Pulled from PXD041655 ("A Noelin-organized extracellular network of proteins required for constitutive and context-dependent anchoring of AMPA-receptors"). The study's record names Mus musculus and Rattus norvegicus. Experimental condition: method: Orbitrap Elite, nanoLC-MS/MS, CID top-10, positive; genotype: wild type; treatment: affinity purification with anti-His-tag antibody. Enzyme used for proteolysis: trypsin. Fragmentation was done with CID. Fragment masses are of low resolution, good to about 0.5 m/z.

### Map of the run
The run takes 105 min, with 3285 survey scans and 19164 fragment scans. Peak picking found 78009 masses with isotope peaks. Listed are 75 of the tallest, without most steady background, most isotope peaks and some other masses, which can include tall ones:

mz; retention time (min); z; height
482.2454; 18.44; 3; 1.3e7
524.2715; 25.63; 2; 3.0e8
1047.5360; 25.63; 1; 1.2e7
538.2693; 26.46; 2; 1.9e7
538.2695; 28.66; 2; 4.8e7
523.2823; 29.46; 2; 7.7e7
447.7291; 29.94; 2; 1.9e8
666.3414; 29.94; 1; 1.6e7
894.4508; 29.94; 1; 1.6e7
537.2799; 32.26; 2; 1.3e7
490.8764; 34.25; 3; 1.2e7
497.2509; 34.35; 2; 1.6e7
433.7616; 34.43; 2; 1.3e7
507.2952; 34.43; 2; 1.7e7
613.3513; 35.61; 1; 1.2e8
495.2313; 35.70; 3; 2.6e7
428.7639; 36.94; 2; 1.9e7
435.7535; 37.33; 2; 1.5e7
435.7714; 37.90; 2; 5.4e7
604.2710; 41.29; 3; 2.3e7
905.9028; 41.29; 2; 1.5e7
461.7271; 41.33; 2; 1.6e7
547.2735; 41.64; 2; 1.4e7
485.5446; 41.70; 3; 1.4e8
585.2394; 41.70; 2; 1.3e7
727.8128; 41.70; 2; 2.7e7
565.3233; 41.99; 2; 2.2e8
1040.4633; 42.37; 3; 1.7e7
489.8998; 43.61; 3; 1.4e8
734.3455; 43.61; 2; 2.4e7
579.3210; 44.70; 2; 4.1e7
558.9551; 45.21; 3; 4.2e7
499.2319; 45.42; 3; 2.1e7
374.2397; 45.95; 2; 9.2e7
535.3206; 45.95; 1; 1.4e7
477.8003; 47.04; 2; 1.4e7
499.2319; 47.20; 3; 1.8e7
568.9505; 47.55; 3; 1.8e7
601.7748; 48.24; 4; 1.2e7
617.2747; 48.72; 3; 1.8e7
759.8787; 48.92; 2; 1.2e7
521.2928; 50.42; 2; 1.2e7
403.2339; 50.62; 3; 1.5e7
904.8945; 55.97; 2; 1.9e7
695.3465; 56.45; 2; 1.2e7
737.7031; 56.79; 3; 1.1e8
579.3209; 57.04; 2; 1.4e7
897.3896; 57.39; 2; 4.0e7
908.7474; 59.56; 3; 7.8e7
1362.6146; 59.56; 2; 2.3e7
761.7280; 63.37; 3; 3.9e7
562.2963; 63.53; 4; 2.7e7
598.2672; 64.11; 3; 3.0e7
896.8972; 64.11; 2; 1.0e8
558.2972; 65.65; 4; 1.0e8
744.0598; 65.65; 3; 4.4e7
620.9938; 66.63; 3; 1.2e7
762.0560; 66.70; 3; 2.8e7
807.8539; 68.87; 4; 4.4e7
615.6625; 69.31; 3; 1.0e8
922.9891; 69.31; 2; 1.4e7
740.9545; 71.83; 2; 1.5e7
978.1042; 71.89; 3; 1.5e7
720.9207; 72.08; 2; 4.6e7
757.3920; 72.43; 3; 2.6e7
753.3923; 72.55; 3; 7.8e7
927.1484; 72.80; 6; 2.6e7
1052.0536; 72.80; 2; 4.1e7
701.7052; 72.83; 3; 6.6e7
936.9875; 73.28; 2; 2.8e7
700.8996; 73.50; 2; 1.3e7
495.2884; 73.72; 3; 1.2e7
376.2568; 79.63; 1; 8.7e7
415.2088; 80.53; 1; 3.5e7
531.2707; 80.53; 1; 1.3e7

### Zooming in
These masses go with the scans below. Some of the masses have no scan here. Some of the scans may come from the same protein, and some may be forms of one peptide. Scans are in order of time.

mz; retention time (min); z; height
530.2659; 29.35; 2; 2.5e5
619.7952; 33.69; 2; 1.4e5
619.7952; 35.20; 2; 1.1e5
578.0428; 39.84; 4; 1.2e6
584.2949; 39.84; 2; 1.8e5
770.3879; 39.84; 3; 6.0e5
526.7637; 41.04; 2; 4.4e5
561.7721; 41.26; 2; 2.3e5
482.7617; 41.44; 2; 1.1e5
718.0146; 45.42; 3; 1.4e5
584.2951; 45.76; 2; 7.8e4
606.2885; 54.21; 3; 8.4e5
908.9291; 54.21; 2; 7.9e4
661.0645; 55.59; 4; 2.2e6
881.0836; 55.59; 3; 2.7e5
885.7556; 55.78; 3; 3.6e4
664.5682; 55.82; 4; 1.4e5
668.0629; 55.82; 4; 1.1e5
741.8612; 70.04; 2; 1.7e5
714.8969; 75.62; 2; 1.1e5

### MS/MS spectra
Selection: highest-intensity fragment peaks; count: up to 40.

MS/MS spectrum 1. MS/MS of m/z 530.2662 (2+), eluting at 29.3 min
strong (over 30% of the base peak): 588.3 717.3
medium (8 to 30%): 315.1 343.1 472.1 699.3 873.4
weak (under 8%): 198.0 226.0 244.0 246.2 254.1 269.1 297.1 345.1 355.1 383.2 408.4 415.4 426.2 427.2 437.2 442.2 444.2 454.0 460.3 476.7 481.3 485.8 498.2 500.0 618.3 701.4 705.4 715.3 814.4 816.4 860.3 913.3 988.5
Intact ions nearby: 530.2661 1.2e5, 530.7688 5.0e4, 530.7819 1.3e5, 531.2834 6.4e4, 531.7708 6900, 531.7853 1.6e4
Candidate: AS(fo)GVEGADVVK
Confidence: low
Alternatives: (fo)-ASGVEGADVVK [very low]
From: Hexokinase-1 (Hk1, P17710)
Peak annotations (top candidate): 226.0 is b3-H2O, 244.0 is b3, 246.2 is y2, 315.1 is a4, 343.1 is b4, 345.1 is y3, 437.2 is y9²⁺, 442.2 is y4-H2O, 444.2 is a5, 460.3 is y4, 472.1 is b5, 588.3 is y6, 699.3 is y7-H2O, 715.3 is b8, 717.3 is y7, 814.4 is b9, 816.4 is y8, 873.4 is y9, 913.3 is b10

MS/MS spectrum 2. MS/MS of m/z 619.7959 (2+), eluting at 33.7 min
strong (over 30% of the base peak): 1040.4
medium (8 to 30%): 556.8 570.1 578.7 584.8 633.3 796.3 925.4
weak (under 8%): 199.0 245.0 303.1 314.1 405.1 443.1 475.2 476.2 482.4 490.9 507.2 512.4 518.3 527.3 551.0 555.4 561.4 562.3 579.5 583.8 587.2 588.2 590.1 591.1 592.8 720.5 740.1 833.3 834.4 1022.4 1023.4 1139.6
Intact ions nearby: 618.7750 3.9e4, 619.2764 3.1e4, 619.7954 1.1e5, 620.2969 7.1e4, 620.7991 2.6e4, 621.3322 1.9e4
Candidate: VVDEYS(fo)LNSGK
Confidence: high
From: Hexokinase-1 (Hk1, P17710)
Peak annotations: 199.0 is b2, 314.1 is b3, 405.1 is y4, 443.1 is b4, 518.3 is y5, 570.1 is y10²⁺, 633.3 is y6, 796.3 is y7, 834.4 is b7, 925.4 is y8, 1022.4 is y9-H2O, 1023.4 is y9-NH3, 1040.4 is y9, 1139.6 is y10

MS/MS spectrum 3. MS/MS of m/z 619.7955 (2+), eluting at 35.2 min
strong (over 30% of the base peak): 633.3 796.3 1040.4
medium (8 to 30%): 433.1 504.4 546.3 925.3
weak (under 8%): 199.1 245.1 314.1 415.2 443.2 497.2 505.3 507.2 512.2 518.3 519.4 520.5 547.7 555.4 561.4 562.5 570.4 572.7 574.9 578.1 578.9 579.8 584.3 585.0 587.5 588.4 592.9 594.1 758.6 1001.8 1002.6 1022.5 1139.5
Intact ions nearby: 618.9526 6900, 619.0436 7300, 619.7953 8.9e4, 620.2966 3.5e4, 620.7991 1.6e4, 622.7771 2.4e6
Same precursor as scan 2, but 2 min later. A modification may sit on another residue here, which would move the fragments between the two sites. Recurring here: that scan's b3, b4, y6, y7, y8, y9, y10 and y10²⁺.
Candidate: VVDEYSLNS(fo)GK
Confidence: high
From: Hexokinase-1 (Hk1, P17710)
Peak annotations: 199.1 is b2, 314.1 is b3, 433.1 is y4, 443.2 is b4, 546.3 is y5, 570.4 is y10²⁺, 633.3 is y6, 796.3 is y7, 925.3 is y8, 1022.5 is y9-H2O, 1040.4 is y9, 1139.5 is y10

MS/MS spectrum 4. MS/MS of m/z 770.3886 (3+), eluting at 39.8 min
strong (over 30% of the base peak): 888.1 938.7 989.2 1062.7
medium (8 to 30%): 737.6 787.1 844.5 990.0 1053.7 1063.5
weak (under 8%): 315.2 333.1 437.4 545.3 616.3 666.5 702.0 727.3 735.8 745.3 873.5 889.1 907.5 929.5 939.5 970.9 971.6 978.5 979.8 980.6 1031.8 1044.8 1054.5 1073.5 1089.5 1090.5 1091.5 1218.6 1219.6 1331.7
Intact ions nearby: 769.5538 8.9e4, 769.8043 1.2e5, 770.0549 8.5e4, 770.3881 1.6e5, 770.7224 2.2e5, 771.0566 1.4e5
Candidate: GKFTTSDVAAIETDKEGVQNAK
Confidence: very high
From: Hexokinase-1 (Hk1, P17710)
Peak annotations: 333.1 is b3, 437.4 is y8²⁺, 545.3 is y10²⁺, 616.3 is y6, 666.5 is y12²⁺, 702.0 is y13²⁺, 727.3 is y7-H2O, 737.6 is y14²⁺, 745.3 is y7, 787.1 is y15²⁺, 844.5 is y16²⁺, 873.5 is y8, 888.1 is y17²⁺, 907.5 is b9, 929.5 is y18-H2O²⁺, 938.7 is y18²⁺, 978.5 is b10, 989.2 is y19²⁺, 1053.7 is y20-H2O²⁺, 1062.7 is y20²⁺, 1089.5 is y10, 1090.5 is y10 M+1, 1218.6 is y11, 1219.6 is y11 M+1, 1331.7 is y12

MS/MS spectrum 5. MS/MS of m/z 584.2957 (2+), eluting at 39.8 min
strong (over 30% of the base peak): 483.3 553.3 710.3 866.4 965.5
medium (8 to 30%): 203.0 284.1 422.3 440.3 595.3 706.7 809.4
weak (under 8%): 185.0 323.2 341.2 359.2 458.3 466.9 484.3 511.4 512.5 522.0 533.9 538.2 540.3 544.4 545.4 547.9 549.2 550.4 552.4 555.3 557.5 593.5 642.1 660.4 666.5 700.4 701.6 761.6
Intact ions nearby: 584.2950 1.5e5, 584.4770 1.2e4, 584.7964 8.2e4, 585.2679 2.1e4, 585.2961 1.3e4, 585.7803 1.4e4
Candidate: TTVGVDGS(fo)LYK
Confidence: high
From: Hexokinase-1 (Hk1, P17710)
Peak annotations: 185.0 is b2-H2O, 203.0 is b2, 284.1 is b3-H2O, 341.2 is b4-H2O, 359.2 is b4, 440.3 is b5-H2O, 458.3 is b5, 483.3 is y9²⁺, 533.9 is y10²⁺, 538.2 is y4, 555.3 is b6-H2O, 595.3 is y5, 710.3 is y6, 809.4 is y7, 866.4 is y8, 965.5 is y9

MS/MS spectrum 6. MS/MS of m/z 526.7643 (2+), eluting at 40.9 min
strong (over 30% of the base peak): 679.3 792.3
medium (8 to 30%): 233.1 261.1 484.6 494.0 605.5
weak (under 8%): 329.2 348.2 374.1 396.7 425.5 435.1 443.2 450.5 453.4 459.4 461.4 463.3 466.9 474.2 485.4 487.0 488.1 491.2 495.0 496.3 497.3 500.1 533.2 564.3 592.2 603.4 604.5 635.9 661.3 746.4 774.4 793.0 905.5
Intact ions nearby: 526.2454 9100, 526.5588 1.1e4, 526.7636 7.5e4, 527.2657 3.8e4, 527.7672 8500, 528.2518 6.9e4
Candidate: FLLSES(fo)GSGK
Confidence: moderate
Alternatives: FLLS(fo)ESGSGK [very low]; FLLSESGS(fo)GK [very low]
From: Hexokinase-1 (Hk1, P17710)
Peak annotations (top candidate): 233.1 is a2, 261.1 is b2, 374.1 is b3, 396.7 is y8²⁺, 461.4 is b4, 463.3 is y5, 592.2 is y6, 661.3 is y7-H2O, 679.3 is y7, 774.4 is y8-H2O, 792.3 is y8, 905.5 is y9

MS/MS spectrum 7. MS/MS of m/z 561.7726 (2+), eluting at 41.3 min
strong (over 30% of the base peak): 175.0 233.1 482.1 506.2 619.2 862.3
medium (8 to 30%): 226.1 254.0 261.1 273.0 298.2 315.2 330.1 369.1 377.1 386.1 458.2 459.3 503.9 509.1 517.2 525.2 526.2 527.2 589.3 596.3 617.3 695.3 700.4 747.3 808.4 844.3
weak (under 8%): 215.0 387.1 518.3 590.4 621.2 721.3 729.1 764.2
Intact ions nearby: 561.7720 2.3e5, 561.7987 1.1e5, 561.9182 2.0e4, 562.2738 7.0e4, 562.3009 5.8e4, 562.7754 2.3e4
Candidate: FLS(fo)QIESDR
Confidence: high
From: Hexokinase-1 (Hk1, P17710) (or a close relative)
Peak annotations: 175.0 is y1, 233.1 is a2, 261.1 is b2, 273.0 is y2-NH3, 377.1 is y3, 506.2 is y4, 589.3 is a5, 617.3 is b5, 619.2 is y5, 747.3 is y6, 844.3 is y7-H2O, 862.3 is y7

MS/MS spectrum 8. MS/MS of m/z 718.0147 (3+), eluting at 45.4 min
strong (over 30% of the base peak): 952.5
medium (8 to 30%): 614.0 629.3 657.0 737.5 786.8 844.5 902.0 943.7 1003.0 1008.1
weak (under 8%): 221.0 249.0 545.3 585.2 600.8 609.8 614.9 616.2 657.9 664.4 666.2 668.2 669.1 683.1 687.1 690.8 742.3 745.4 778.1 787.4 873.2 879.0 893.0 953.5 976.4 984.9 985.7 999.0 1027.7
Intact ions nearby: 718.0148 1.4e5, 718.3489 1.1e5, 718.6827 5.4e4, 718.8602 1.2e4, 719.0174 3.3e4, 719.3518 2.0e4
Relative to scan 4, this peptide measures about 157.12 Da lighter. Recurring here: that scan's y6, y7, y8, y12²⁺, y14²⁺, y15²⁺ and y16²⁺.
Candidate: FTTS(fo)DVAAIETDKEGVQNAK
Confidence: high
From: Hexokinase-1 (Hk1, P17710)
Peak annotations: 221.0 is a2, 249.0 is b2, 609.8 is y11²⁺, 616.2 is y6, 629.3 is y18-H2O³⁺, 666.2 is y12²⁺, 737.5 is y14²⁺, 745.4 is y7, 786.8 is y15²⁺, 844.5 is y16²⁺, 873.2 is y8, 893.0 is y17-H2O²⁺, 902.0 is y17²⁺ or b17-H2O²⁺, 943.7 is y18-H2O²⁺ or y18-NH3²⁺, 952.5 is y18²⁺, 1003.0 is y19²⁺

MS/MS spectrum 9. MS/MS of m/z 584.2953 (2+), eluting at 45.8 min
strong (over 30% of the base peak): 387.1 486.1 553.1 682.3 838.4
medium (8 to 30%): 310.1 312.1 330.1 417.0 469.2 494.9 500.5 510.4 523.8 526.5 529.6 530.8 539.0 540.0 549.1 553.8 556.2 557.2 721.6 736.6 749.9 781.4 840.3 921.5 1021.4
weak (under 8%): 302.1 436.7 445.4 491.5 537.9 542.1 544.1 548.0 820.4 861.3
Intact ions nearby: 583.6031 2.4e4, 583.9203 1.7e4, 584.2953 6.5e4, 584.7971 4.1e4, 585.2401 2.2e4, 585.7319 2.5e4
Candidate: (fo)-TTVGVDGSLYK
Confidence: moderate
From: Hexokinase-1 (Hk1, P17710), if the peptide is right
Peak annotations: 302.1 is a3, 310.1 is y2, 312.1 is b3-H2O, 330.1 is b3, 387.1 is b4, 469.2 is y9²⁺ or b5-NH3, 486.1 is b5, 510.4 is y4, 682.3 is y6, 781.4 is y7, 820.4 is y8-H2O, 838.4 is y8, 840.3 is b9-H2O, 1021.4 is b10

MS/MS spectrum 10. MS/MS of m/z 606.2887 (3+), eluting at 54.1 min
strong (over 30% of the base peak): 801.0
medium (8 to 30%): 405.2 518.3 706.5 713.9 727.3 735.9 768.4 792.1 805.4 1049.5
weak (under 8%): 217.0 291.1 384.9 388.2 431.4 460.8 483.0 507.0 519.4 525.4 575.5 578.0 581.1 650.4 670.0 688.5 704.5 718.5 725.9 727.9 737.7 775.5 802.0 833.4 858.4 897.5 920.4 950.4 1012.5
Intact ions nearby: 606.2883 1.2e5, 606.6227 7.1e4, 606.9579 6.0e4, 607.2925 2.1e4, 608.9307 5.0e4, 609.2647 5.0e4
Candidate: TDFDKVVDEYSLNSGK
Confidence: very high
From: Hexokinase-1 (Hk1, P17710)
Peak annotations: 217.0 is b2, 291.1 is y3, 384.9 is y7²⁺, 388.2 is y4-NH3, 405.2 is y4, 460.8 is b8²⁺, 507.0 is y9²⁺, 518.3 is y5, 519.4 is y5 M+1, 525.4 is b9²⁺, 650.4 is b11²⁺, 670.0 is y12²⁺, 706.5 is b6, 718.5 is y13-H2O²⁺, 727.3 is y13²⁺, 768.4 is y7, 792.1 is y14-H2O²⁺, 801.0 is y14²⁺, 805.4 is b7, 858.4 is y15²⁺, 897.5 is y8, 920.4 is b8, 1012.5 is y9, 1049.5 is b9

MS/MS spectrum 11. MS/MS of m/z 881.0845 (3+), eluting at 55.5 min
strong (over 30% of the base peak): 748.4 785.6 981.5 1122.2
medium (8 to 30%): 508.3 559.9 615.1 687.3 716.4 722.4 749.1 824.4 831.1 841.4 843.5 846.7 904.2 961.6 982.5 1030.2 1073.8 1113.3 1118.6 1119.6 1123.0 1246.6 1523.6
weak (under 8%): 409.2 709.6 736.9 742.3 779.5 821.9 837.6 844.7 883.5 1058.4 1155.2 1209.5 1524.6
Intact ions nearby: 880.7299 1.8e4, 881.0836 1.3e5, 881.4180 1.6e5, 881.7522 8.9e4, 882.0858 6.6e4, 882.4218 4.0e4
Candidate: LGVEPSHDDC(cam)VSVQHVC(cam)TIVSFR
Confidence: very high
From: Hexokinase-1 (Hk1, P17710)
Peak annotations: 409.2 is y3, 508.3 is y4, 559.9 is y9²⁺, 687.3 is y17³⁺, 722.4 is y6, 748.4 is y19³⁺, 785.6 is y20-H2O³⁺, 821.9 is b15-H2O²⁺, 824.4 is y21³⁺, 831.1 is b15²⁺, 843.5 is y22³⁺, 846.7 is y14²⁺, 904.2 is y15²⁺, 961.6 is y16²⁺, 981.5 is y8, 982.5 is y8 M+1, 1030.2 is y17²⁺, 1058.4 is b19-H2O²⁺, 1073.8 is y18²⁺, 1118.6 is y9, 1119.6 is y9 M+1, 1122.2 is y19²⁺, 1209.5 is b11, 1246.6 is y10, 1523.6 is b14, 1524.6 is b14 M+1

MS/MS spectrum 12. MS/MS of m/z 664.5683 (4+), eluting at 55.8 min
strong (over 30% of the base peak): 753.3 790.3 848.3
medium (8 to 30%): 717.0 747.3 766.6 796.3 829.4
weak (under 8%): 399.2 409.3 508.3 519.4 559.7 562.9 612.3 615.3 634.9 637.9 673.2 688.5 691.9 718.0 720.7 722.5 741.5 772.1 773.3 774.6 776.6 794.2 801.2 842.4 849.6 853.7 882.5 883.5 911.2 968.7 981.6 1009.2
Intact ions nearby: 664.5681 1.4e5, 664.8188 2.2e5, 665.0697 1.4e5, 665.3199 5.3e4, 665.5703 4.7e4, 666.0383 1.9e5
Compared with scan 11, the neutral mass is about 14.01 Da heavier. Shared peaks include scan 11's y3, y4, y6 and y8. Shifted by that mass, divided by the ion's charge: that scan's y14²⁺ to 853.7, y19³⁺ to 753.3, y22³⁺ to 848.3.
Candidate: LGVEPSHDDC(pam)VSVQHVC(cam)TIVSFR
Confidence: high
From: Hexokinase-1 (Hk1, P17710)
Peak annotations: 399.2 is b4, 409.3 is y3, 508.3 is y4, 717.0 is y12²⁺, 722.5 is y6, 747.3 is y19-H2O³⁺, 753.3 is y19³⁺, 766.6 is y13²⁺, 790.3 is y20-H2O³⁺, 796.3 is y20³⁺, 848.3 is y22³⁺, 853.7 is y14²⁺, 882.5 is y7, 883.5 is y7 M+1, 981.6 is y8

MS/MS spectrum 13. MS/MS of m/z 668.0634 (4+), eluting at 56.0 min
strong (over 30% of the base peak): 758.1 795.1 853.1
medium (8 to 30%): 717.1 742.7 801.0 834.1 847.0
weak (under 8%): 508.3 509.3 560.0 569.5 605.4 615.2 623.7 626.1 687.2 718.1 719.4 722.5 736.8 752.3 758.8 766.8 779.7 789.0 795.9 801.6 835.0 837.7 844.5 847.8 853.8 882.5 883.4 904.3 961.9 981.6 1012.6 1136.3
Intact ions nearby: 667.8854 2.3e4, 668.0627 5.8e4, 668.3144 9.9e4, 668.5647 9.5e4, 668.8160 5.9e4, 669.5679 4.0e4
Relative to scan 11, this peptide measures about 27.99 Da heavier. Recurring here: scan 11's y4, y6 and y8. Shifted by that mass, divided by the ion's charge: that scan's y19³⁺ to 758.1, y21³⁺ to 834.1, y22³⁺ to 853.1.
Candidate: LGVEPS(fo)HDDC(cam)VSVQHVC(cam)TIVSFR
Confidence: low
Alternatives: (fo)-LGVEPSHDDC(cam)VSVQHVC(cam)TIVSFR [very low]; LGVEPSHDDC(cam)VS(fo)VQHVC(cam)TIVSFR [very low]
From: Hexokinase-1 (Hk1, P17710)
Peak annotations (top candidate): 508.3 is y4, 717.1 is y12²⁺, 722.5 is y6, 758.1 is y19³⁺, 801.0 is y20³⁺, 834.1 is y21³⁺, 853.1 is y22³⁺, 882.5 is y7, 883.4 is y7 M+1, 981.6 is y8

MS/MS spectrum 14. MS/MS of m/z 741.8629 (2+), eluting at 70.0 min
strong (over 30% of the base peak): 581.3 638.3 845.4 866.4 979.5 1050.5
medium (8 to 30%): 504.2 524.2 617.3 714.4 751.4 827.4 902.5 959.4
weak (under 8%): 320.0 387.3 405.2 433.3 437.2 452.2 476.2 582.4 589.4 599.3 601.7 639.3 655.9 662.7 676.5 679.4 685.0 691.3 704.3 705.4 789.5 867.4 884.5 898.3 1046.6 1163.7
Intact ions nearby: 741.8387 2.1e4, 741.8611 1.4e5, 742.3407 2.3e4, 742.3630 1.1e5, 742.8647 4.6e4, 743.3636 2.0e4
Candidate: GDFIALDLGGSS(fo)FR
Confidence: high
From: Hexokinase-1 (Hk1, P17710)
Peak annotations: 320.0 is b3, 405.2 is a4, 433.3 is b4, 437.2 is y3, 476.2 is a5, 504.2 is b5, 524.2 is y4, 581.3 is y5, 589.4 is a6, 599.3 is b6-H2O, 617.3 is b6, 638.3 is y6, 639.3 is y6 M+1, 655.9 is y12²⁺, 714.4 is b7-H2O, 751.4 is y7, 827.4 is b8-H2O, 845.4 is b8, 866.4 is y8, 867.4 is y8 M+1, 884.5 is b9-H2O, 902.5 is b9, 959.4 is b10, 979.5 is y9, 1046.6 is b11, 1050.5 is y10, 1163.7 is y11

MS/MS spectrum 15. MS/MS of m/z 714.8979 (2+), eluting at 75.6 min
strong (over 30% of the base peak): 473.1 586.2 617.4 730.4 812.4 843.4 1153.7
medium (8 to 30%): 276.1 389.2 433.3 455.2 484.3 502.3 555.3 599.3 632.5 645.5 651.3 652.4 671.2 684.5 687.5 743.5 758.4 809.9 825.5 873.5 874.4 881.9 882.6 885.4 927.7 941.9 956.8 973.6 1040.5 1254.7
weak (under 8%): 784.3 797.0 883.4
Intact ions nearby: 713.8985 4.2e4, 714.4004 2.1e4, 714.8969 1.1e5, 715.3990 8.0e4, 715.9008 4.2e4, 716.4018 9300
Candidate: (fo)-LSDEILIDILTR
Confidence: high
From: Hexokinase-1 (Hk1, P17710)
Peak annotations: 276.1 is y2, 389.2 is y3, 455.2 is b4-H2O, 473.1 is b4, 484.3 is y4-H2O, 502.3 is y4, 586.2 is b5, 599.3 is y5-H2O, 617.4 is y5, 730.4 is y6, 784.3 is a7, 812.4 is b7, 825.5 is y7-H2O, 843.4 is y7, 1040.5 is b9, 1153.7 is b10, 1254.7 is b11

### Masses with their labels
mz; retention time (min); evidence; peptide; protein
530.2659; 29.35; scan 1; AS(fo)GVEGADVVK (site uncertain); Hk1
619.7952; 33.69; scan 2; VVDEYS(fo)LNSGK; Hk1
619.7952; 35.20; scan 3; VVDEYSLNS(fo)GK; Hk1
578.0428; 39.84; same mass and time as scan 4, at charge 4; GKFTTSDVAAIETDKEGVQNAK; Hk1
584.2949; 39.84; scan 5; TTVGVDGS(fo)LYK; Hk1
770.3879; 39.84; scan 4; GKFTTSDVAAIETDKEGVQNAK; Hk1
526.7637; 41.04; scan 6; FLLSES(fo)GSGK (site uncertain); Hk1
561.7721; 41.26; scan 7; FLS(fo)QIESDR; Hk1 (or a close relative)
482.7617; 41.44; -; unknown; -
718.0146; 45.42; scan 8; FTTS(fo)DVAAIETDKEGVQNAK; Hk1
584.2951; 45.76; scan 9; (fo)-TTVGVDGSLYK (uncertain); Hk1, if the peptide is right
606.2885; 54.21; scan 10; TDFDKVVDEYSLNSGK; Hk1
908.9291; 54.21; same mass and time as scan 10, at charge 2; TDFDKVVDEYSLNSGK; Hk1
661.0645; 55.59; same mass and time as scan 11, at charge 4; LGVEPSHDDC(cam)VSVQHVC(cam)TIVSFR; Hk1
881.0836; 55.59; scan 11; LGVEPSHDDC(cam)VSVQHVC(cam)TIVSFR; Hk1
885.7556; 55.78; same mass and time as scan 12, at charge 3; LGVEPSHDDC(pam)VSVQHVC(cam)TIVSFR; Hk1
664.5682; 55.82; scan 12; LGVEPSHDDC(pam)VSVQHVC(cam)TIVSFR; Hk1
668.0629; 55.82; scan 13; LGVEPS(fo)HDDC(cam)VSVQHVC(cam)TIVSFR (site uncertain); Hk1
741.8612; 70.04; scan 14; GDFIALDLGGSS(fo)FR; Hk1
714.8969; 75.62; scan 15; (fo)-LSDEILIDILTR; Hk1

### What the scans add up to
- Scans 1, 2, 3, 4, 5, 6, 7, 8, 10, 11, 12, 13, 14 and 15: 11 peptides of Hexokinase-1 (Hk1, P17710). These scans cover residues 87-98, 134-147, 233-243, 388-409, 415-437, 464-474, 498-507, 779-794 and 842-850 of its 974 residues. 1 of the peptides could also come from a close relative. Scan 9 may belong here too.